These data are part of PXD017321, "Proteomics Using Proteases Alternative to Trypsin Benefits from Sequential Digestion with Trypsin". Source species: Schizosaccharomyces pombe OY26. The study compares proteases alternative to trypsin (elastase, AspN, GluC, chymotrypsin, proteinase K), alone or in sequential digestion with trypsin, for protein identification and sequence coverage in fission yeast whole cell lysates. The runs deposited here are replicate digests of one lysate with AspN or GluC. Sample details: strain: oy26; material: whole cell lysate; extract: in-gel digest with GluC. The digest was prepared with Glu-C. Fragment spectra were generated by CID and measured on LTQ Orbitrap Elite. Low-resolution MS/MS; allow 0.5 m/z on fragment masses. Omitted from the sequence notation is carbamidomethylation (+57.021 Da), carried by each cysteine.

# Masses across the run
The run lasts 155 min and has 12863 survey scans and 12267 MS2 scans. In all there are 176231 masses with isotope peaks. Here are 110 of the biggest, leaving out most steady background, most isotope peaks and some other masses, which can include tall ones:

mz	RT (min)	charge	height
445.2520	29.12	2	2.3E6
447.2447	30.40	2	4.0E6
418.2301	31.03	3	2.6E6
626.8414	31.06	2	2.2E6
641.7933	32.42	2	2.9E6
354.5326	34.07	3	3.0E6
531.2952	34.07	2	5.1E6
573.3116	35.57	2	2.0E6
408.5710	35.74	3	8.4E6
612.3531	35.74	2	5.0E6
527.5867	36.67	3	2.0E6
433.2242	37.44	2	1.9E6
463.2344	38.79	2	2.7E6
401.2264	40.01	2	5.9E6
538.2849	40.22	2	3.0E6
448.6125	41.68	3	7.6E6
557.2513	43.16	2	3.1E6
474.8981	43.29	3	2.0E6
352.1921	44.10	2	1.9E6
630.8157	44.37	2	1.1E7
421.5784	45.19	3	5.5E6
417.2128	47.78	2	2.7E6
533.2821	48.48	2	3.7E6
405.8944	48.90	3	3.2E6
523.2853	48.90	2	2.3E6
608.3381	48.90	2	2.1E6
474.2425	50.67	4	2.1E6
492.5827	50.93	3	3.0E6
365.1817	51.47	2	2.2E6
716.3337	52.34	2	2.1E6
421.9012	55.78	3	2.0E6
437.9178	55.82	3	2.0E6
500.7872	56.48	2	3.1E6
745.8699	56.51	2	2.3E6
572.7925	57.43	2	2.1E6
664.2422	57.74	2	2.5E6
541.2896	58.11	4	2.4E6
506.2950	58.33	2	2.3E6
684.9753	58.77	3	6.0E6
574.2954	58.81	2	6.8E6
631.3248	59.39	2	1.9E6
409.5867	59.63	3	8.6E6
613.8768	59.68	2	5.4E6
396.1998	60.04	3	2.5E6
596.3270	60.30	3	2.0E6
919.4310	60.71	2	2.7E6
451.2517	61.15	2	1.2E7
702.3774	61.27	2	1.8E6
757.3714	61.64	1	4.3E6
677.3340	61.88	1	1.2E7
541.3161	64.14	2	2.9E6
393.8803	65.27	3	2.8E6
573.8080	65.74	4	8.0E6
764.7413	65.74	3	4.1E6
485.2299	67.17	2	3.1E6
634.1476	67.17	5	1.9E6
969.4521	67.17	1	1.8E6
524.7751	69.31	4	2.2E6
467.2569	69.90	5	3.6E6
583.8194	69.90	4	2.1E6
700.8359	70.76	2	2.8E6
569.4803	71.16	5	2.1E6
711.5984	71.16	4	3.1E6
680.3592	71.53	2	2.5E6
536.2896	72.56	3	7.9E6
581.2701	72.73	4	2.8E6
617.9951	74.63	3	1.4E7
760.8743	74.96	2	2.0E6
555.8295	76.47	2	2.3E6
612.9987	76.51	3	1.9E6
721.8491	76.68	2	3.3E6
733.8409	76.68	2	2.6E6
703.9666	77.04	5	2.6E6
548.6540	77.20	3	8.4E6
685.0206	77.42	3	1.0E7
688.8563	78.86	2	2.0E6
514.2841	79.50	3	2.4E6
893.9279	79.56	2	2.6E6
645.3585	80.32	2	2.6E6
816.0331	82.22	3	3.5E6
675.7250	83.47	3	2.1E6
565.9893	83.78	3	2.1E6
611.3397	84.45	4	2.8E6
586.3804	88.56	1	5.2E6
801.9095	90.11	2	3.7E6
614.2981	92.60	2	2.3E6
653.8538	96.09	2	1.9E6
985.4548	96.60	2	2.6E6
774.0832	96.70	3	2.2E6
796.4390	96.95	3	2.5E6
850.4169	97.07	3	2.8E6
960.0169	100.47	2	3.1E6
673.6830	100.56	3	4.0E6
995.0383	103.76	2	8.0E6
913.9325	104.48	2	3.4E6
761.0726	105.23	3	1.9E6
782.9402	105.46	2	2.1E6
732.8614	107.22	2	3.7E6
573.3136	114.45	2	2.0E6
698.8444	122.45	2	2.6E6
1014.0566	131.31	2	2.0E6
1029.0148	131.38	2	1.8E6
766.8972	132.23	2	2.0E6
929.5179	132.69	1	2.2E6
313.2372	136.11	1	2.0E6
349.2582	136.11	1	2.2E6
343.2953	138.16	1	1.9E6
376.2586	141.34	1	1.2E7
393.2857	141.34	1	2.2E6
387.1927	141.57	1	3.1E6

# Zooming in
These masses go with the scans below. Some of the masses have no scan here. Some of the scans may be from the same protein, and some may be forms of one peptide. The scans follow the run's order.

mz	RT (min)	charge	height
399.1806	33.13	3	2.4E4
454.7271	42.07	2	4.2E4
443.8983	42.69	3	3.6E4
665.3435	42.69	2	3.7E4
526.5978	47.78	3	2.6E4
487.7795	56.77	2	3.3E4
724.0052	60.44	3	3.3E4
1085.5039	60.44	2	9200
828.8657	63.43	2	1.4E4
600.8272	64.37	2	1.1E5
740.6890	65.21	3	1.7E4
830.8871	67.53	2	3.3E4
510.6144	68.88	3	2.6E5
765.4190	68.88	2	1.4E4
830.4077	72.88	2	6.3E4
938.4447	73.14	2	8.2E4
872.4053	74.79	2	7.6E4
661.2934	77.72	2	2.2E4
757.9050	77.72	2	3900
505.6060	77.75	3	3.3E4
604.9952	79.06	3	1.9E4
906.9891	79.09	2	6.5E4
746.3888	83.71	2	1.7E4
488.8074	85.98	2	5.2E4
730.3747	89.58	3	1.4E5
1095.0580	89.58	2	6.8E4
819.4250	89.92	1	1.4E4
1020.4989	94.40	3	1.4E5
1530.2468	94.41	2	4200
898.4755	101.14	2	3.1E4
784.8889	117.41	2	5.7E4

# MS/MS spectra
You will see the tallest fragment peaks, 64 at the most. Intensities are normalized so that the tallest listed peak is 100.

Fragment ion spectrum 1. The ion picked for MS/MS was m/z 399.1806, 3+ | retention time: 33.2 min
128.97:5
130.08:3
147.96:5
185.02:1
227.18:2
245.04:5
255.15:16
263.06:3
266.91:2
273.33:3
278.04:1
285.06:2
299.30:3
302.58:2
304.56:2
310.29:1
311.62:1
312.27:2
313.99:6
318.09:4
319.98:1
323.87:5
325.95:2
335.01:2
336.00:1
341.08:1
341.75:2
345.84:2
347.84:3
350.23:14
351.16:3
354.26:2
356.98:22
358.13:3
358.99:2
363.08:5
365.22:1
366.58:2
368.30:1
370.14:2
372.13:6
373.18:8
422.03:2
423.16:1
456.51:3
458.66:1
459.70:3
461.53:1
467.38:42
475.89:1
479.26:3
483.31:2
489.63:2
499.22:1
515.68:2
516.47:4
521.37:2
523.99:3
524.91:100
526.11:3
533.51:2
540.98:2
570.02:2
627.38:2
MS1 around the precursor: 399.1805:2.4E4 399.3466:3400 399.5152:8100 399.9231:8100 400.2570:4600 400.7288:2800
Peptide matches: no reliable match

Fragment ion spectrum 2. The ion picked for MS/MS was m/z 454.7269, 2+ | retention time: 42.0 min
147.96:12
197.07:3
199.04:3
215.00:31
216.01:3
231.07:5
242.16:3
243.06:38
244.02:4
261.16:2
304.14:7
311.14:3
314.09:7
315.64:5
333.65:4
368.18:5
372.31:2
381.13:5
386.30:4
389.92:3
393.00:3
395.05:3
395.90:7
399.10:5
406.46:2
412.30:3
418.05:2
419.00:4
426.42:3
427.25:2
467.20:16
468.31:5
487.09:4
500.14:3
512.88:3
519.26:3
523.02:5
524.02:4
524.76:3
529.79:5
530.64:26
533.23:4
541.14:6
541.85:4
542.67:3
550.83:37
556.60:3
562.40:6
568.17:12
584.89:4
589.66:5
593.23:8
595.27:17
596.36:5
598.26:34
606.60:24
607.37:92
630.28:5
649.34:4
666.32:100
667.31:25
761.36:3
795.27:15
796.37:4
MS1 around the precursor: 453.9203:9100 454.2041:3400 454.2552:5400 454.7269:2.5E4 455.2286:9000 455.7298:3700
Peptide matches:
1. IEAQYRE - near certain
Protein: Uncharacterized protein C12G12.07c (SPAC12G12.07c, Q09871)
Peak labels:
| m/z | ion |
|---|---|
| 147.96 | y1 |
| 304.14 | y2 |
| 467.20 | y3 |
| 595.27 | y4 |
| 666.32 | y5 |
| 795.27 | y6 |
| 243.06 | b2 |
| 314.09 | b3 |
| 761.36 | b6 |
| 215.00 | a2 |
| 468.31 | y3 M+1 |
| 596.36 | y4 M+1 |
| 667.31 | y5 M+1 |
| 796.37 | y6 M+1 |

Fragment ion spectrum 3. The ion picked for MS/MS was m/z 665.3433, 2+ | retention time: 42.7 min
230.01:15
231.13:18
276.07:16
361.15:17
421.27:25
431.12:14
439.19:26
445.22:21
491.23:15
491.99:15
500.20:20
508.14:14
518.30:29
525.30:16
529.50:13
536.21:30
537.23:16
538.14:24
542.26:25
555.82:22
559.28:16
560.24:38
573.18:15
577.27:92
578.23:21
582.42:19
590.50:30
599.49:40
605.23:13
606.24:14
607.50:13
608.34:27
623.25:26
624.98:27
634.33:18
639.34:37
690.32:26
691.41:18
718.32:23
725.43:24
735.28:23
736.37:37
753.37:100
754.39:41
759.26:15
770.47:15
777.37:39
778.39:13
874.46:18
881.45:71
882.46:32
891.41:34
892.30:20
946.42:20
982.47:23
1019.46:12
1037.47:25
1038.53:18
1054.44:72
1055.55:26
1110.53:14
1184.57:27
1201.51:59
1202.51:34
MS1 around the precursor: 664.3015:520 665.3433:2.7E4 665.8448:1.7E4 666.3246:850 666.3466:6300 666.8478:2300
Peptide matches:
1. KFYNSIKTQSN - near certain
Protein: N-terminal acetyltransferase A complex subunit nat1 (nat1, O74985)
Peak labels:
| m/z | ion |
|---|---|
| 577.27 | y5 |
| 690.32 | y6 |
| 777.37 | y7 |
| 891.41 | y8 |
| 1054.44 | y9 |
| 1201.51 | y10 |
| 276.07 | b2 |
| 439.19 | b3 |
| 753.37 | b6 |
| 881.45 | b7 |
| 982.47 | b8 |
| 1110.53 | b9 |
| 599.49 | b10++ |
| 431.12 | y4-H2O |
| 559.28 | y5-H2O |
| 560.24 | y5-NH3 |
| 1037.47 | y9-NH3 |
| 421.27 | b3-H2O |
| 536.21 | b4-NH3 |
| 623.25 | b5-NH3 |
| 735.28 | b6-H2O |
| 736.37 | b6-NH3 |
| 525.30 | a4 |
| 578.23 | y5 M+1 |
| 754.39 | b6 M+1 |
| 778.39 | y7 M+1 |
| 882.46 | b7 M+1 |
| 892.30 | y8 M+1 |
| 1038.53 | y9-NH3 M+1 |
| 1055.55 | y9 M+1 |
| 1202.51 | y10 M+1 |

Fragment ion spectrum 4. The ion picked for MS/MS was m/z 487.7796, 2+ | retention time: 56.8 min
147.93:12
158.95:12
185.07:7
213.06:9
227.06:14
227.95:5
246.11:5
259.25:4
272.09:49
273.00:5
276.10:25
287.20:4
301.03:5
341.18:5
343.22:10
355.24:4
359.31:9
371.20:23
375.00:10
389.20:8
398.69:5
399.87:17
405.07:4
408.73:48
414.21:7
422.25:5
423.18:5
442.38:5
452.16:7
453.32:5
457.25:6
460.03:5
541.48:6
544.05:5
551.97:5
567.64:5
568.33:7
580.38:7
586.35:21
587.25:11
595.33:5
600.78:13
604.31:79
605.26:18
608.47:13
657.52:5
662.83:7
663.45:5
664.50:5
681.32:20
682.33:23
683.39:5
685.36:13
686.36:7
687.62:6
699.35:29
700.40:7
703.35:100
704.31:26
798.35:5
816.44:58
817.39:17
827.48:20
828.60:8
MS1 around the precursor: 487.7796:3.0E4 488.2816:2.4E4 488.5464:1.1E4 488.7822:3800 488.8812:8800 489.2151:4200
Peptide matches:
1. SAIVNTLKE - near certain
Protein: Uncharacterized oxidoreductase C736.13 (SPCC736.13, O74959)
Peak labels:
| m/z | ion |
|---|---|
| 147.93 | y1 |
| 276.10 | y2 |
| 389.20 | y3 |
| 604.31 | y5 |
| 703.35 | y6 |
| 816.44 | y7 |
| 408.73 | y7++ |
| 158.95 | b2 |
| 272.09 | b3 |
| 371.20 | b4 |
| 586.35 | b6 |
| 699.35 | b7 |
| 827.48 | b8 |
| 685.36 | y6-H2O |
| 798.35 | y7-H2O |
| 399.87 | y7-H2O++ |
| 568.33 | b6-H2O |
| 681.32 | b7-H2O |
| 682.33 | b7-NH3 |
| 457.25 | a5 |
| 343.22 | a4 or y6-H2O++ |
| 605.26 | y5 M+1 |
| 683.39 | b7-NH3 M+1 |
| 700.40 | b7 M+1 |
| 704.31 | y6 M+1 |
| 817.39 | y7 M+1 |
| 828.60 | b8 M+1 |

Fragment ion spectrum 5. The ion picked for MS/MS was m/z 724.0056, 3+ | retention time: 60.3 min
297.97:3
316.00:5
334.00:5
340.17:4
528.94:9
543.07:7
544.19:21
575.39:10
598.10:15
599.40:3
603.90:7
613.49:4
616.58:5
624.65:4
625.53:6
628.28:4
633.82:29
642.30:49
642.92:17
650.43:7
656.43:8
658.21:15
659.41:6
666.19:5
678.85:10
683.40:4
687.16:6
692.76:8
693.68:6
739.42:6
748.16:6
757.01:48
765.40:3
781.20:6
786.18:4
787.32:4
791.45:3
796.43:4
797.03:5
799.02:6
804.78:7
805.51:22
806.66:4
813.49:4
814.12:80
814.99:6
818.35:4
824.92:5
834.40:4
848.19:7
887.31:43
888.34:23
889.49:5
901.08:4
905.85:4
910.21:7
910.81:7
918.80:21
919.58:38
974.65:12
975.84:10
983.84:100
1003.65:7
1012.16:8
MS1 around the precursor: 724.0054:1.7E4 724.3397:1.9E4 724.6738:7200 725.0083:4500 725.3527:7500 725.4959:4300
Peptide matches:
1. PSQGNNKNSENITQNPIEGE - near certain
Protein: Uncharacterized protein C12G12.07c (SPAC12G12.07c, Q09871)
Peak labels:
| m/z | ion |
|---|---|
| 334.00 | y3 |
| 544.19 | y5 |
| 658.21 | y6 |
| 786.18 | y7 |
| 887.31 | y8 |
| 901.08 | y16++ |
| 598.10 | b6 |
| 528.94 | b10++ |
| 642.30 | b12++ |
| 692.76 | b13++ |
| 757.01 | b14++ |
| 814.12 | b15++ |
| 918.80 | b17++ |
| 983.84 | b18++ |
| 1012.16 | b19++ |
| 316.00 | y3-H2O |
| 974.65 | b18-H2O++ |
| 659.41 | y6 M+1 |
| 888.34 | y8 M+1 |

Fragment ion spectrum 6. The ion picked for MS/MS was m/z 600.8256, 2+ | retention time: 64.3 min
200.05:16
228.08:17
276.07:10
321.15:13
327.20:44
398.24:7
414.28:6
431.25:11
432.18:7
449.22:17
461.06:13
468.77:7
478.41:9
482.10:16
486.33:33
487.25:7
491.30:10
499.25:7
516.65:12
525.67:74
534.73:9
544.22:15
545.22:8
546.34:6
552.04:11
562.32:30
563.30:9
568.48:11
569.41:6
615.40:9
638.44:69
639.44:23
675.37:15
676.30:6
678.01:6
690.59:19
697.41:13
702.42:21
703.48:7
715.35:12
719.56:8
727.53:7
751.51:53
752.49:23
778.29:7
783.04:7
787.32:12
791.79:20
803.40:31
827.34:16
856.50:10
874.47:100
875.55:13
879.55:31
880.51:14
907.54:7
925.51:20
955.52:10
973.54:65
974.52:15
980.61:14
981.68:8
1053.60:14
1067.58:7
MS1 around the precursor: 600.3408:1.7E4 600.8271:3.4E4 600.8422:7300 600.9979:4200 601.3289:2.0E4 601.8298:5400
Peptide matches:
1. NLVATSEPLKE - near certain
Protein: N-terminal acetyltransferase A complex subunit nat1 (nat1, O74985)
Peak labels:
| m/z | ion |
|---|---|
| 276.07 | y2 |
| 486.33 | y4 |
| 615.40 | y5 |
| 702.42 | y6 |
| 803.40 | y7 |
| 874.47 | y8 |
| 973.54 | y9 |
| 228.08 | b2 |
| 327.20 | b3 |
| 398.24 | b4 |
| 499.25 | b5 |
| 715.35 | b7 |
| 925.51 | b9 |
| 1053.60 | b10 |
| 856.50 | y8-H2O |
| 955.52 | y9-H2O |
| 697.41 | b7-H2O |
| 907.54 | b9-H2O |
| 703.48 | y6 M+1 |
| 875.55 | y8 M+1 |
| 974.52 | y9 M+1 |

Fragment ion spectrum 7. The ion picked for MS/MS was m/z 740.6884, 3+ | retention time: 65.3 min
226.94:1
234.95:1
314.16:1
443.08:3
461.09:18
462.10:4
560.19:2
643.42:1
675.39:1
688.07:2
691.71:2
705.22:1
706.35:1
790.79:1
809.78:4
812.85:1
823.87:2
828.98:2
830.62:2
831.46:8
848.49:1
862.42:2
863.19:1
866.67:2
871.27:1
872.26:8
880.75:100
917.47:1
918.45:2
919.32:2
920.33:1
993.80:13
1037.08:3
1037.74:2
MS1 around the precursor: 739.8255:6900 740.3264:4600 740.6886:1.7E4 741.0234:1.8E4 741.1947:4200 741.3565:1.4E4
Peptide matches:
1. KSEKAVADLNDSSTDVVPESE - very likely
Protein: Uncharacterized protein C12G12.07c (SPAC12G12.07c, Q09871)
Peak labels:
| m/z | ion |
|---|---|
| 461.09 | y4 |
| 880.75 | b17++ |
| 1037.08 | b20++ |
| 691.71 | b20+++ |
| 443.08 | y4-H2O |
| 872.26 | b17-NH3++ |
| 993.80 | b19++ or y19-H2O++ |
| 462.10 | y4 M+1 |

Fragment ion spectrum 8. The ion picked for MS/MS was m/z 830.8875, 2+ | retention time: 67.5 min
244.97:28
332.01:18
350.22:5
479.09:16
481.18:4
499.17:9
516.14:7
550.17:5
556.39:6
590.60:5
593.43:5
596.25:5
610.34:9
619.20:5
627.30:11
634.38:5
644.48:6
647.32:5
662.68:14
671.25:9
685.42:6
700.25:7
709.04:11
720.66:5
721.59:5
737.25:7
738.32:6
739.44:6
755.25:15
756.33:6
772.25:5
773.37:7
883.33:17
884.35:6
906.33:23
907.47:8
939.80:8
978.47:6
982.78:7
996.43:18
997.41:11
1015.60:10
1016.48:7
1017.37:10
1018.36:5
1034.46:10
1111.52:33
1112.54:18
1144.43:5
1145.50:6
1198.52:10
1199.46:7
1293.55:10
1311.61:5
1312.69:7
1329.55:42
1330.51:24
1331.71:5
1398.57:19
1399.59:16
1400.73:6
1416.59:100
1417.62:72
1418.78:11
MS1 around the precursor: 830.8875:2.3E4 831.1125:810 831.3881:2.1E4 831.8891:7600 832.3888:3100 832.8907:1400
Peptide matches:
1. (-17.03)-QKQMQQKLDSMSPE - near certain
Protein: Uncharacterized protein C12G12.07c (SPAC12G12.07c, Q09871)
Peak labels:
| m/z | ion |
|---|---|
| 244.97 | y2 |
| 332.01 | y3 |
| 550.17 | y5 |
| 906.33 | y8 |
| 1034.46 | y9 |
| 1293.55 | y11 |
| 499.17 | b4 |
| 627.30 | b5 |
| 755.25 | b6 |
| 883.33 | b7 |
| 996.43 | b8 |
| 1111.52 | b9 |
| 1198.52 | b10 |
| 1329.55 | b11 |
| 1416.59 | b12 |
| 709.04 | b12++ |
| 1017.37 | y9-NH3 |
| 1144.43 | y10-H2O |
| 1145.50 | y10-NH3 |
| 350.22 | b3-H2O |
| 481.18 | b4-H2O |
| 737.25 | b6-H2O |
| 978.47 | b8-H2O |
| 1311.61 | b11-H2O |
| 1398.57 | b12-H2O |
| 756.33 | b6 M+1 |
| 884.35 | b7 M+1 |
| 907.47 | y8 M+1 |
| 997.41 | b8 M+1 |
| 1018.36 | y9-NH3 M+1 |
| 1112.54 | b9 M+1 |
| 1199.46 | b10 M+1 |
| 1330.51 | b11 M+1 |
| 1417.62 | b12 M+1 |

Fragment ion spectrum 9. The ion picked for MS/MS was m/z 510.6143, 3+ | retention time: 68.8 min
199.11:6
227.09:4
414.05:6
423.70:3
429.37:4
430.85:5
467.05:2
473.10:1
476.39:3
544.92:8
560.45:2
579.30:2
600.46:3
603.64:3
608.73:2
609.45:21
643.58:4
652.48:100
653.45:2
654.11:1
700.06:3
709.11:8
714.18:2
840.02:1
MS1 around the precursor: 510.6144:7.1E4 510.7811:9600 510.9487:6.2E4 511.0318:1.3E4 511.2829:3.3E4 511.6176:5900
Peptide matches:
1. LLSQIDATRIRDE - very likely
Protein: Uncharacterized protein C12G12.07c (SPAC12G12.07c, Q09871)
Peak labels:
| m/z | ion |
|---|---|
| 430.85 | y7++ |
| 544.92 | y9++ |
| 608.73 | y10++ |
| 652.48 | y11++ |
| 709.11 | y12++ |
| 227.09 | b2 |
| 700.06 | y12-H2O++ |
| 199.11 | a2 |

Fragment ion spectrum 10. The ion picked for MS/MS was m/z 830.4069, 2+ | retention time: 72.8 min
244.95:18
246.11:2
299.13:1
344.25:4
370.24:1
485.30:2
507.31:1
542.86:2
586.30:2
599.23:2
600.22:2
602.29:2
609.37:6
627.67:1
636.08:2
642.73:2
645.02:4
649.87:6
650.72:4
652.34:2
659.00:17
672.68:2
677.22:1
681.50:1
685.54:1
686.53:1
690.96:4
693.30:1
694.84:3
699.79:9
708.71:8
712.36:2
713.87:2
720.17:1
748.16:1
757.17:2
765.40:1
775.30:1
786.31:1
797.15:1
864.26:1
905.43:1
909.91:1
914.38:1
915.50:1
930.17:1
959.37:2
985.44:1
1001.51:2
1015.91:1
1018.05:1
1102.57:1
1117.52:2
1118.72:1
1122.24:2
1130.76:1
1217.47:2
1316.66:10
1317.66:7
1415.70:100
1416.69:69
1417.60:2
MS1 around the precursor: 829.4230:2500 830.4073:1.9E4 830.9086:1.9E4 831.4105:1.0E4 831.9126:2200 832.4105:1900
Peptide matches:
1. KAVADLNDSSTDVVPE - near certain
Protein: Uncharacterized protein C12G12.07c (SPAC12G12.07c, Q09871)
Peak labels:
| m/z | ion |
|---|---|
| 244.95 | y2 |
| 344.25 | y3 |
| 485.30 | b5 |
| 1217.47 | b12 |
| 609.37 | b12++ |
| 1316.66 | b13 |
| 1415.70 | b14 |
| 659.00 | b13++ or y6 |
| 699.79 | b14-NH3++ or b14-H2O++ |
| 1317.66 | b13 M+1 |
| 1416.69 | b14 M+1 |

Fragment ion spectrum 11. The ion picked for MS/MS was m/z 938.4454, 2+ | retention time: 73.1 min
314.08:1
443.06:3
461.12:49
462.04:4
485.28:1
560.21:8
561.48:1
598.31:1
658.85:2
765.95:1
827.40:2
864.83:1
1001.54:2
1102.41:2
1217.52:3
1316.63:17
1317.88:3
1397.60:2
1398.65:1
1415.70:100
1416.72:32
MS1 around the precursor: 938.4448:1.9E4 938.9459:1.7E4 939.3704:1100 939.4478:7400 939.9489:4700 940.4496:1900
Compared with scan 10, the neutral mass is about 216.08 Da heavier. Recurring here: that scan's b5, b12, b13 and b14. Moved by the same mass: that scan's y2 to 461.12 (y4 here), y3 to 560.21 (y5 here).
Peptide matches:
1. KAVADLNDSSTDVVPESE - near certain
Protein: Uncharacterized protein C12G12.07c (SPAC12G12.07c, Q09871)
Peak labels:
| m/z | ion |
|---|---|
| 461.12 | y4 |
| 560.21 | y5 |
| 485.28 | b5 |
| 598.31 | b6 |
| 827.40 | b8 |
| 1001.54 | b10 |
| 1102.41 | b11 |
| 1217.52 | b12 |
| 1316.63 | b13 |
| 658.85 | b13++ |
| 1415.70 | b14 |
| 443.06 | y4-H2O |
| 1397.60 | b14-H2O |
| 462.04 | y4 M+1 |
| 1416.72 | b14 M+1 |

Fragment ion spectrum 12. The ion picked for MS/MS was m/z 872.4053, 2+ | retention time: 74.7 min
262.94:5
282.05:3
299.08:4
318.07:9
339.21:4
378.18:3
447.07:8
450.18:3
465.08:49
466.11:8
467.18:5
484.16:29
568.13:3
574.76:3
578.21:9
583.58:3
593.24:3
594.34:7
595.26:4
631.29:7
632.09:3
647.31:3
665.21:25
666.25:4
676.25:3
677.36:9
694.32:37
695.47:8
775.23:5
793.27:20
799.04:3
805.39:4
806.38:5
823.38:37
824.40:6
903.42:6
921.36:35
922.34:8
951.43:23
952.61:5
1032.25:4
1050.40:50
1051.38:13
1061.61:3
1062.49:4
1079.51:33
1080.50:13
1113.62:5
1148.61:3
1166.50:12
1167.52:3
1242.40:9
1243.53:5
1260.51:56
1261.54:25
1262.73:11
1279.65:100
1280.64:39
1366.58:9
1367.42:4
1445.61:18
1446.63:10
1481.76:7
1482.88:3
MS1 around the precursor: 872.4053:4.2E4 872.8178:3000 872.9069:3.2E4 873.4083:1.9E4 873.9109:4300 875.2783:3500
Peptide matches:
1. QAVGQPIEQQSISDDE - near certain
Protein: Uncharacterized protein C12G12.07c (SPAC12G12.07c, Q09871)
Peak labels:
| m/z | ion |
|---|---|
| 262.94 | y2 |
| 378.18 | y3 |
| 465.08 | y4 |
| 578.21 | y5 |
| 665.21 | y6 |
| 793.27 | y7 |
| 921.36 | y8 |
| 1050.40 | y9 |
| 1260.51 | y11 |
| 1445.61 | y13 |
| 299.08 | b3 |
| 484.16 | b5 |
| 694.32 | b7 |
| 823.38 | b8 |
| 951.43 | b9 |
| 1079.51 | b10 |
| 1166.50 | b11 |
| 1279.65 | b12 |
| 1366.58 | b13 |
| 1481.76 | b14 |
| 447.07 | y4-H2O |
| 775.23 | y7-H2O |
| 903.42 | y8-H2O |
| 282.05 | b3-NH3 |
| 339.21 | b4-NH3 |
| 676.25 | b7-H2O |
| 677.36 | b7-NH3 |
| 805.39 | b8-H2O |
| 806.38 | b8-NH3 |
| 1061.61 | b10-H2O |
| 1062.49 | b10-NH3 |
| 1148.61 | b11-H2O |
| 695.47 | b7 M+1 |
| 824.40 | b8 M+1 |
| 922.34 | y8 M+1 |
| 952.61 | b9 M+1 |
| 1051.38 | y9 M+1 |
| 1080.50 | b10 M+1 |
| 1167.52 | b11 M+1 |
| 1261.54 | y11 M+1 |
| 1280.64 | b12 M+1 |
| 1367.42 | b13 M+1 |
| 1446.63 | y13 M+1 |
| 1482.88 | b14 M+1 |

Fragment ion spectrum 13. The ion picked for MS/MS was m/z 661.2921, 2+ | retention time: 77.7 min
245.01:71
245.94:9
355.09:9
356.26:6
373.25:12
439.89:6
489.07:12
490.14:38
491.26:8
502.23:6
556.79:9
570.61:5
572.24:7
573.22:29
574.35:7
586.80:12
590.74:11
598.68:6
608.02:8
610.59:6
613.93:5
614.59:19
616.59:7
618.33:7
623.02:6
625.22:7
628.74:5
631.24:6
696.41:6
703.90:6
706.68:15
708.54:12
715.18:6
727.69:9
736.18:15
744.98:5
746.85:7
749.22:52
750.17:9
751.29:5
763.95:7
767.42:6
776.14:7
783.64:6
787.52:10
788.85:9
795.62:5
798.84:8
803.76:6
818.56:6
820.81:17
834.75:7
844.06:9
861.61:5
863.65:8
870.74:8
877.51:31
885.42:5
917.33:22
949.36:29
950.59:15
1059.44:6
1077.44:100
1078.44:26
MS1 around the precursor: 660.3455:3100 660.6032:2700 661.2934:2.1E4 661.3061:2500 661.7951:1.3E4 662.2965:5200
Peptide matches:
1. LIEDDYAEQPE - near certain
Protein: Uncharacterized protein C12G12.07c (SPAC12G12.07c, Q09871)
Peak labels:
| m/z | ion |
|---|---|
| 245.01 | y2 |
| 373.25 | y3 |
| 502.23 | y4 |
| 573.22 | y5 |
| 736.18 | y6 |
| 749.22 | b6 |
| 949.36 | b8 |
| 1077.44 | b9 |
| 355.09 | y3-H2O |
| 1059.44 | b9-H2O |
| 574.35 | y5 M+1 |
| 750.17 | b6 M+1 |
| 1078.44 | b9 M+1 |

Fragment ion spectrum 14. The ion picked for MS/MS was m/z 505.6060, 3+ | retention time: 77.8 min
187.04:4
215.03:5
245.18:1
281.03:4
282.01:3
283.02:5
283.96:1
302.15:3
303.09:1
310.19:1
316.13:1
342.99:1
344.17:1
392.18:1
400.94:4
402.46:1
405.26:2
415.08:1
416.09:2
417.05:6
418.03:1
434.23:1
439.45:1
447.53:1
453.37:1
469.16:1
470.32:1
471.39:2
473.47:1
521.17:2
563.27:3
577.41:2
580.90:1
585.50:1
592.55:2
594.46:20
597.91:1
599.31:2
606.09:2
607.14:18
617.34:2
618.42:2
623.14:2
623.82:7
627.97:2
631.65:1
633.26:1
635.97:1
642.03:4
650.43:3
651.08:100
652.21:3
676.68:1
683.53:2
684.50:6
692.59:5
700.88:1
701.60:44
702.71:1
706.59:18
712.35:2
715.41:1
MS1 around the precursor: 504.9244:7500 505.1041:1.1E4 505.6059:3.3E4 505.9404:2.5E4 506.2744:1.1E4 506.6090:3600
Peptide matches:
1. ITLFRTALKCYE - near certain
Protein: N-terminal acetyltransferase A complex subunit nat1 (nat1, O74985)
Peak labels:
| m/z | ion |
|---|---|
| 712.35 | y5 |
| 594.46 | y9++ |
| 651.08 | y10++ |
| 701.60 | y11++ |
| 215.03 | b2 |
| 684.50 | b11++ |
| 187.04 | a2 |

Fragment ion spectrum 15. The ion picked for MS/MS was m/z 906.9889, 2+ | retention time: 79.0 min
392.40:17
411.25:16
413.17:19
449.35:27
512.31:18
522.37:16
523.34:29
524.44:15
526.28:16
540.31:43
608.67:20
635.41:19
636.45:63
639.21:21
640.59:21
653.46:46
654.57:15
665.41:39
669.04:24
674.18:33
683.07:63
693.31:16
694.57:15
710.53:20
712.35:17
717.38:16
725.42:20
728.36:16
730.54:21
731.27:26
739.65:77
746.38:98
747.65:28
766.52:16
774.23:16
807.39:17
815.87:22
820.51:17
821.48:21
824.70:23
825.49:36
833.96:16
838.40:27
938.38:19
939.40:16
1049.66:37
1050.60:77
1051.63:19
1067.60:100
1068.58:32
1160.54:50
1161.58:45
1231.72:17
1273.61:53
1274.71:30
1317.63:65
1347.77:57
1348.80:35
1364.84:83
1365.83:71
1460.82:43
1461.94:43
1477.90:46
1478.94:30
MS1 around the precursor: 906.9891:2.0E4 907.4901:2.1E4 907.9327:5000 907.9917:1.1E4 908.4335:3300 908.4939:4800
Peptide matches:
1. QAKVILGQNDPTVISTE - near certain
Protein: N-terminal acetyltransferase A complex subunit nat1 (nat1, O74985)
Peak labels:
| m/z | ion |
|---|---|
| 449.35 | y4 |
| 746.38 | y7 |
| 1160.54 | y11 |
| 1273.61 | y12 |
| 807.39 | y15++ |
| 540.31 | b5 |
| 653.46 | b6 |
| 710.53 | b7 |
| 838.40 | b8 |
| 1067.60 | b10 |
| 1364.84 | b13 |
| 683.07 | b13++ |
| 1477.90 | b14 |
| 739.65 | b14++ |
| 728.36 | y7-H2O |
| 522.37 | b5-H2O |
| 523.34 | b5-NH3 |
| 635.41 | b6-H2O |
| 636.45 | b6-NH3 |
| 820.51 | b8-H2O |
| 821.48 | b8-NH3 |
| 1050.60 | b10-NH3 |
| 1347.77 | b13-NH3 |
| 1460.82 | b14-NH3 |
| 512.31 | a5 |
| 654.57 | b6 M+1 |
| 1051.63 | b10-NH3 M+1 |
| 1068.58 | b10 M+1 |
| 1161.58 | y11 M+1 |
| 1274.71 | y12 M+1 |
| 1348.80 | b13-NH3 M+1 |
| 1365.83 | b13 M+1 |
| 1461.94 | b14-NH3 M+1 |
| 1478.94 | b14 M+1 |

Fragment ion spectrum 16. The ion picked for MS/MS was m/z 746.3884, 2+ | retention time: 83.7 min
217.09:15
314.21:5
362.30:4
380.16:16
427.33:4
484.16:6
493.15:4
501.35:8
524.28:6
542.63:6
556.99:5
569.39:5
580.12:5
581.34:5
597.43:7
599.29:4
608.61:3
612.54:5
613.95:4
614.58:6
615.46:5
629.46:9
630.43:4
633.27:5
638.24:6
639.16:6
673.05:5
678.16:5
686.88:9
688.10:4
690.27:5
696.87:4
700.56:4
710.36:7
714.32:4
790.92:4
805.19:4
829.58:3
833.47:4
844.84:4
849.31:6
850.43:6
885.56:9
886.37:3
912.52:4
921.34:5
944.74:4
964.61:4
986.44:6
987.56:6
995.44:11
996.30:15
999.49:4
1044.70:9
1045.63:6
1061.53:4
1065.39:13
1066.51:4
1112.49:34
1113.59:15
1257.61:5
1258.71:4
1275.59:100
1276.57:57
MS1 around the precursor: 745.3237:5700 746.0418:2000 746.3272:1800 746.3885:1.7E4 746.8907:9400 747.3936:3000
Peptide matches:
1. VDVLGKDGTNIYPT - near certain
Protein: Uncharacterized protein C12G12.07c (SPAC12G12.07c, Q09871)
Peak labels:
| m/z | ion |
|---|---|
| 217.09 | y2 |
| 380.16 | y3 |
| 493.15 | y4 |
| 1065.39 | y10 |
| 696.87 | y13++ |
| 314.21 | b3 |
| 427.33 | b4 |
| 484.16 | b5 |
| 885.56 | b9 |
| 999.49 | b10 |
| 1112.49 | b11 |
| 1275.59 | b12 |
| 686.88 | b13++ |
| 690.27 | y6-H2O |
| 710.36 | b7-NH3 |
| 1257.61 | b12-H2O |
| 629.46 | b12-H2O++ |
| 886.37 | b9 M+1 |
| 1066.51 | y10 M+1 |
| 1113.59 | b11 M+1 |
| 1276.57 | b12 M+1 |

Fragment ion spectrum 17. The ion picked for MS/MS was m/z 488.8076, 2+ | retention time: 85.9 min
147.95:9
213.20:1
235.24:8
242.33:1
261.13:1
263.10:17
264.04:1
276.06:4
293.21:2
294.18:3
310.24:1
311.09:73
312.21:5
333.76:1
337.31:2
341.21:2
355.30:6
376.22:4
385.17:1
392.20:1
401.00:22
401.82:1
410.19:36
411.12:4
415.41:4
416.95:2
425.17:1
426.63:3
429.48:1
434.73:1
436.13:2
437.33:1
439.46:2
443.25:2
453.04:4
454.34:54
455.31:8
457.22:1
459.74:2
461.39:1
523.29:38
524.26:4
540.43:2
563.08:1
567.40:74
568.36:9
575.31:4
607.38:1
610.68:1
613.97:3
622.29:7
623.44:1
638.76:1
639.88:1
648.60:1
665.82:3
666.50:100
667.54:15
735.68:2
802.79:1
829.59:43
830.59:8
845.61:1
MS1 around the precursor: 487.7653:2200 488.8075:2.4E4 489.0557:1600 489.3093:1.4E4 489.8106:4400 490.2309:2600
Peptide matches:
1. KLLVIVYE - near certain
Protein: Uncharacterized protein C12G12.07c (SPAC12G12.07c, Q09871)
Peak labels:
| m/z | ion |
|---|---|
| 147.95 | y1 |
| 311.09 | y2 |
| 410.19 | y3 |
| 523.29 | y4 |
| 622.29 | y5 |
| 355.30 | b3 |
| 454.34 | b4 |
| 567.40 | b5 |
| 666.50 | b6 |
| 829.59 | b7 |
| 293.21 | y2-H2O |
| 411.12 | y3 M+1 |
| 455.31 | b4 M+1 |
| 524.26 | y4 M+1 |
| 568.36 | b5 M+1 |
| 623.44 | y5 M+1 |
| 667.54 | b6 M+1 |

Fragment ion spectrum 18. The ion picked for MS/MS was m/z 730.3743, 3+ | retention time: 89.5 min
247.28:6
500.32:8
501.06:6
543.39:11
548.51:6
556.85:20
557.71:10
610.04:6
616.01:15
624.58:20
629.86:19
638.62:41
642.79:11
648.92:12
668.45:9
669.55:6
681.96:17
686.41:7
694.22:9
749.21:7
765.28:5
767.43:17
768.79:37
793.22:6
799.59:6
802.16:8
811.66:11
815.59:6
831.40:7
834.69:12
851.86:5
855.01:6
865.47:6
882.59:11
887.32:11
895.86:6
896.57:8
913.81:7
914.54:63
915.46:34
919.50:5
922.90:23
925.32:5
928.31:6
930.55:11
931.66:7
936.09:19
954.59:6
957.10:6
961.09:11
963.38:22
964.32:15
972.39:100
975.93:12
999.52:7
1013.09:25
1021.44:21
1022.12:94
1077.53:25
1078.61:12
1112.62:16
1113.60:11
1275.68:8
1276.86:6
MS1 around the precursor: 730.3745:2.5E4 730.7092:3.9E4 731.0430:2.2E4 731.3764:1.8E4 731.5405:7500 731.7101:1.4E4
Relative to scan 16, this peptide measures about 697.34 Da heavier. The peaks in common include scan 16's b10, b11 and b12. Shifted by that mass: that scan's y2 to 914.54 (y8 here), y3 to 1077.53 (y9 here).
Peptide matches:
1. VDVLGKDGTNIYPTQNQVVE - very likely
Protein: Uncharacterized protein C12G12.07c (SPAC12G12.07c, Q09871)
Peak labels:
| m/z | ion |
|---|---|
| 247.28 | y2 |
| 914.54 | y8 |
| 1077.53 | y9 |
| 999.52 | b10 |
| 500.32 | b10++ |
| 1112.62 | b11 |
| 556.85 | b11++ |
| 1275.68 | b12 |
| 638.62 | b12++ |
| 922.90 | b17++ |
| 972.39 | b18++ |
| 1021.44 | b19++ |
| 896.57 | y8-H2O |
| 767.43 | b8-NH3 |
| 915.46 | y8 M+1 |
| 1078.61 | y9 M+1 |
| 1113.60 | b11 M+1 |
| 1276.86 | b12 M+1 |

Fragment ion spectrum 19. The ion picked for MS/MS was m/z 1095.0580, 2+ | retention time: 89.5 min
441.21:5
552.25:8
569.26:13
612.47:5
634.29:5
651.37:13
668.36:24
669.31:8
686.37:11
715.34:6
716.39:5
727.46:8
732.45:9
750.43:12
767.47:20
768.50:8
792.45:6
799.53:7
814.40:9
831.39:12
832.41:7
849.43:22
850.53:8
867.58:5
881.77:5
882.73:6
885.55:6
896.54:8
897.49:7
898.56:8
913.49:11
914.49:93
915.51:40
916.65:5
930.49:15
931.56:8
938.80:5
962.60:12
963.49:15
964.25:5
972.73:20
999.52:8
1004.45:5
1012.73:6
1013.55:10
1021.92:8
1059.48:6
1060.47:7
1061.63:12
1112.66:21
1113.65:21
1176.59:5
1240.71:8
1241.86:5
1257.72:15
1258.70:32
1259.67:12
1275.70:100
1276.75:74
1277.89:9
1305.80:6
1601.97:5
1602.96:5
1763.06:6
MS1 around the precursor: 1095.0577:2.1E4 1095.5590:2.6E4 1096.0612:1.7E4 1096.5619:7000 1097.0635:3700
Same neutral mass as scan 18, in a different charge state and at about the same time. Recurring here: that scan's b10, b11, b12 and y8.
Peptide matches:
1. VDVLGKDGTNIYPTQNQVVE - near certain
Protein: Uncharacterized protein C12G12.07c (SPAC12G12.07c, Q09871)
Peak labels:
| m/z | ion |
|---|---|
| 914.49 | y8 |
| 1763.06 | y16 |
| 938.80 | y17++ |
| 612.47 | b6 |
| 727.46 | b7 |
| 885.55 | b9 |
| 999.52 | b10 |
| 1112.66 | b11 |
| 1275.70 | b12 |
| 1601.97 | b15 |
| 799.53 | y7-H2O |
| 896.54 | y8-H2O |
| 1059.48 | y9-H2O |
| 1060.47 | y9-NH3 |
| 767.47 | b8-NH3 |
| 867.58 | b9-H2O |
| 1257.72 | b12-H2O |
| 1258.70 | b12-NH3 |
| 768.50 | b8-NH3 M+1 |
| 915.51 | y8 M+1 |
| 1259.67 | b12-NH3 M+1 |
| 1276.75 | b12 M+1 |
| 1602.96 | b15 M+1 |

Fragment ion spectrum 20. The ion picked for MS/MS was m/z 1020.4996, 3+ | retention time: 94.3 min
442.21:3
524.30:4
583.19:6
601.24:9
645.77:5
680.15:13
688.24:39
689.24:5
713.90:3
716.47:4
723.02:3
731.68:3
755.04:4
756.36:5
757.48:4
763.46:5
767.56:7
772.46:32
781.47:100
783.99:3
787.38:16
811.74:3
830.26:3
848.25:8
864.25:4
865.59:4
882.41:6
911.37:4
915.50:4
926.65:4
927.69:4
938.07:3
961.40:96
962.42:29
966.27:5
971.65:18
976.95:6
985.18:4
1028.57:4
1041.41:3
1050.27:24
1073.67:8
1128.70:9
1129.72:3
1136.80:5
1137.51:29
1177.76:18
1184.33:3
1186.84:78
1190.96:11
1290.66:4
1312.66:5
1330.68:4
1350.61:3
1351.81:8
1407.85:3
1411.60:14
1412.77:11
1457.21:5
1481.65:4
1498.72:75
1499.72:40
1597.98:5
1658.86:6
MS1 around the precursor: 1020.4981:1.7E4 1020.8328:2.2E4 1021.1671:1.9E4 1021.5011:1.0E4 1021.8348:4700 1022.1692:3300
Peptide matches:
1. GQHVEEPALPSETSVPANSTLQVPTENVE - near certain
Protein: Uncharacterized protein C12G12.07c (SPAC12G12.07c, Q09871)
Peak labels:
| m/z | ion |
|---|---|
| 688.24 | y6 |
| 787.38 | y7 |
| 915.50 | y8 |
| 1028.57 | y9 |
| 1330.68 | y12 |
| 1498.72 | y14 |
| 680.15 | b6 |
| 848.25 | b8 |
| 961.40 | b9 |
| 781.47 | b15++ |
| 1658.86 | b16 |
| 865.59 | b17++ |
| 1137.51 | b22++ |
| 1186.84 | b23++ |
| 1312.66 | y12-H2O |
| 1481.65 | y14-NH3 |
| 772.46 | b15-H2O++ |
| 1177.76 | b23-H2O++ |
| 689.24 | y6 M+1 |
| 962.42 | b9 M+1 |
| 1499.72 | y14 M+1 |

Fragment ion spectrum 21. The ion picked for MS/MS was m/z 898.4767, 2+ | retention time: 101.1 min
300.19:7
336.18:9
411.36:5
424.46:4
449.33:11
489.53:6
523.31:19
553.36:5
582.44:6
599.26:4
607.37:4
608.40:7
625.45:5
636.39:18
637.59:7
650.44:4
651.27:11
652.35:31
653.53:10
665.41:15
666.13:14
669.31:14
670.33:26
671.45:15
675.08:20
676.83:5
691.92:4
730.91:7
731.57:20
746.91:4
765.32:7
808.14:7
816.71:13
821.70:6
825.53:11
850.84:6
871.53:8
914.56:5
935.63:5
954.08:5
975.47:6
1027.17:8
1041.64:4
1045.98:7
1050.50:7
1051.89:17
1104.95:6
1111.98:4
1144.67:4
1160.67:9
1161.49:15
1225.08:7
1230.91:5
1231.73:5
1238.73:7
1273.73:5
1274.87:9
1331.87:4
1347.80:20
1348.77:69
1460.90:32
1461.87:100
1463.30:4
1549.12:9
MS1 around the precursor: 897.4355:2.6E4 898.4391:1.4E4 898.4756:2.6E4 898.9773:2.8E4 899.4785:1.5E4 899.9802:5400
Compared with scan 15, this peptide measures about 17.02 Da lighter. Shared peaks include that scan's y4, y11 and y12. Shifted by that mass: that scan's b5 to 523.31, b6 to 636.39, b8 to 821.70, b10 to 1050.50, b13 to 1347.80.
Peptide matches:
1. (-17.03)-QAKVILGQNDPTVISTE - very likely
Protein: N-terminal acetyltransferase A complex subunit nat1 (nat1, O74985)
Peak labels:
| m/z | ion |
|---|---|
| 336.18 | y3 |
| 449.33 | y4 |
| 975.47 | y9 |
| 1160.67 | y11 |
| 1273.73 | y12 |
| 523.31 | b5 |
| 636.39 | b6 |
| 821.70 | b8 |
| 935.63 | b9 |
| 1050.50 | b10 |
| 1347.80 | b13 |
| 1460.90 | b14 |
| 1231.73 | b12-NH3 |
| 608.40 | a6 |
| 665.41 | a7 or b13-H2O++ |

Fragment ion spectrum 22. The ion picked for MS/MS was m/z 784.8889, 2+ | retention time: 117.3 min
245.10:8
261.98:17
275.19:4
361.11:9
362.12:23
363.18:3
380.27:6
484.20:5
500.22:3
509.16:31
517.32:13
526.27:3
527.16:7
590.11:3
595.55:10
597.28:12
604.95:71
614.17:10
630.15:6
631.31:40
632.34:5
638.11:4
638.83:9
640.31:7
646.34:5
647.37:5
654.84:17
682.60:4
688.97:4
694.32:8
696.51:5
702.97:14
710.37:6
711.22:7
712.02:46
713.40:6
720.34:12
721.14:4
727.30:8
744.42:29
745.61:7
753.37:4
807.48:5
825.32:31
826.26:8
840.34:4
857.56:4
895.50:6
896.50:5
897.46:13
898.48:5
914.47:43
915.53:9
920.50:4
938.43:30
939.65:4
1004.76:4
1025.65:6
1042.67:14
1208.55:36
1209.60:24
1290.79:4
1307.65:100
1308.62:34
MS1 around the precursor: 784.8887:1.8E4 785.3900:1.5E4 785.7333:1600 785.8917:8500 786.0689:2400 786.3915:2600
Peptide matches:
1. (+42.01)-SYSFQGLLNRVNE - near certain
Protein: Uncharacterized oxidoreductase C736.13 (SPCC736.13, O74959)
Peak labels:
| m/z | ion |
|---|---|
| 261.98 | y2 |
| 361.11 | y3 |
| 517.32 | y4 |
| 631.31 | y5 |
| 744.42 | y6 |
| 857.56 | y7 |
| 914.47 | y8 |
| 1042.67 | y9 |
| 595.55 | y10++ |
| 638.83 | y11++ |
| 720.34 | y12++ |
| 527.16 | b4 |
| 825.32 | b7 |
| 938.43 | b8 |
| 1208.55 | b10 |
| 604.95 | b10++ |
| 1307.65 | b11 |
| 654.84 | b11++ |
| 245.10 | y2-NH3 |
| 500.22 | y4-NH3 |
| 614.17 | y5-NH3 |
| 727.30 | y6-NH3 |
| 840.34 | y7-NH3 |
| 897.46 | y8-NH3 |
| 275.19 | b2-H2O |
| 362.12 | b3-H2O |
| 509.16 | b4-H2O |
| 638.11 | b5-NH3 |
| 694.32 | b6-H2O |
| 920.50 | b8-H2O |
| 363.18 | b3-H2O M+1 |
| 632.34 | y5 M+1 |
| 745.61 | y6 M+1 |
| 826.26 | b7 M+1 |
| 898.48 | y8-NH3 M+1 |
| 915.53 | y8 M+1 |
| 1209.60 | b10 M+1 |
| 1308.62 | b11 M+1 |

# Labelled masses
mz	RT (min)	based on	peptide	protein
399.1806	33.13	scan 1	not assigned	-
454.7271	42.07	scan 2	IEAQYRE	SPAC12G12.07c
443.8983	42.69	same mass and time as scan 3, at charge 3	KFYNSIKTQSN	nat1
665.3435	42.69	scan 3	KFYNSIKTQSN	nat1
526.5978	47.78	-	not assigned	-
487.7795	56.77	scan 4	SAIVNTLKE	SPCC736.13
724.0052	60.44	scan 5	PSQGNNKNSENITQNPIEGE	SPAC12G12.07c
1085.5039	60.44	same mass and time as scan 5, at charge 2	PSQGNNKNSENITQNPIEGE	SPAC12G12.07c
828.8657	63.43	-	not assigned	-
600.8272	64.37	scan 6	NLVATSEPLKE	nat1
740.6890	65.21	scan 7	KSEKAVADLNDSSTDVVPESE	SPAC12G12.07c
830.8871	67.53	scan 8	(-17.03)-QKQMQQKLDSMSPE	SPAC12G12.07c
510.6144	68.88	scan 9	LLSQIDATRIRDE	SPAC12G12.07c
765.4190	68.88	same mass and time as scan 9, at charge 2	LLSQIDATRIRDE	SPAC12G12.07c
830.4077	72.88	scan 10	KAVADLNDSSTDVVPE	SPAC12G12.07c
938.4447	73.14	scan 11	KAVADLNDSSTDVVPESE	SPAC12G12.07c
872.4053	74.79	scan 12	QAVGQPIEQQSISDDE	SPAC12G12.07c
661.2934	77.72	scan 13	LIEDDYAEQPE	SPAC12G12.07c
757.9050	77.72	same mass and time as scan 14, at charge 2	ITLFRTALKCYE	nat1
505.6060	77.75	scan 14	ITLFRTALKCYE	nat1
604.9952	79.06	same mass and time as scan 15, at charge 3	QAKVILGQNDPTVISTE	nat1
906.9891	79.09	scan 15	QAKVILGQNDPTVISTE	nat1
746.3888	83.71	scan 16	VDVLGKDGTNIYPT	SPAC12G12.07c
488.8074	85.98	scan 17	KLLVIVYE	SPAC12G12.07c
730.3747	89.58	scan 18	VDVLGKDGTNIYPTQNQVVE	SPAC12G12.07c
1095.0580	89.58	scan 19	VDVLGKDGTNIYPTQNQVVE	SPAC12G12.07c
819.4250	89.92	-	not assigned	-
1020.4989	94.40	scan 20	GQHVEEPALPSETSVPANSTLQVPTENVE	SPAC12G12.07c
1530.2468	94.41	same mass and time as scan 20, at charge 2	GQHVEEPALPSETSVPANSTLQVPTENVE	SPAC12G12.07c
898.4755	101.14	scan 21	(-17.03)-QAKVILGQNDPTVISTE	nat1
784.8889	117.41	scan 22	(+42.01)-SYSFQGLLNRVNE	SPCC736.13

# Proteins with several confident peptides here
- Scans 2, 5, 7, 8, 9, 10, 11, 12, 13, 16, 17, 18, 19 and 20: 13 peptides of Uncharacterized protein C12G12.07c (SPAC12G12.07c, Q09871). These scans cover residues 2-21, 82-94, 112-118, 156-163, 167-187, 213-239 and 261-323 of its 412 residues.
- Scans 3, 6, 14, 15 and 21: 4 peptides of N-terminal acetyltransferase A complex subunit nat1 (nat1, O74985). These scans cover residues 11-22, 651-661 and 702-729 of its 729 residues.
- Scans 4 and 22: 2 peptides of Uncharacterized oxidoreductase C736.13 (SPCC736.13, O74959). These scans cover residues 2-23 of its 339 residues.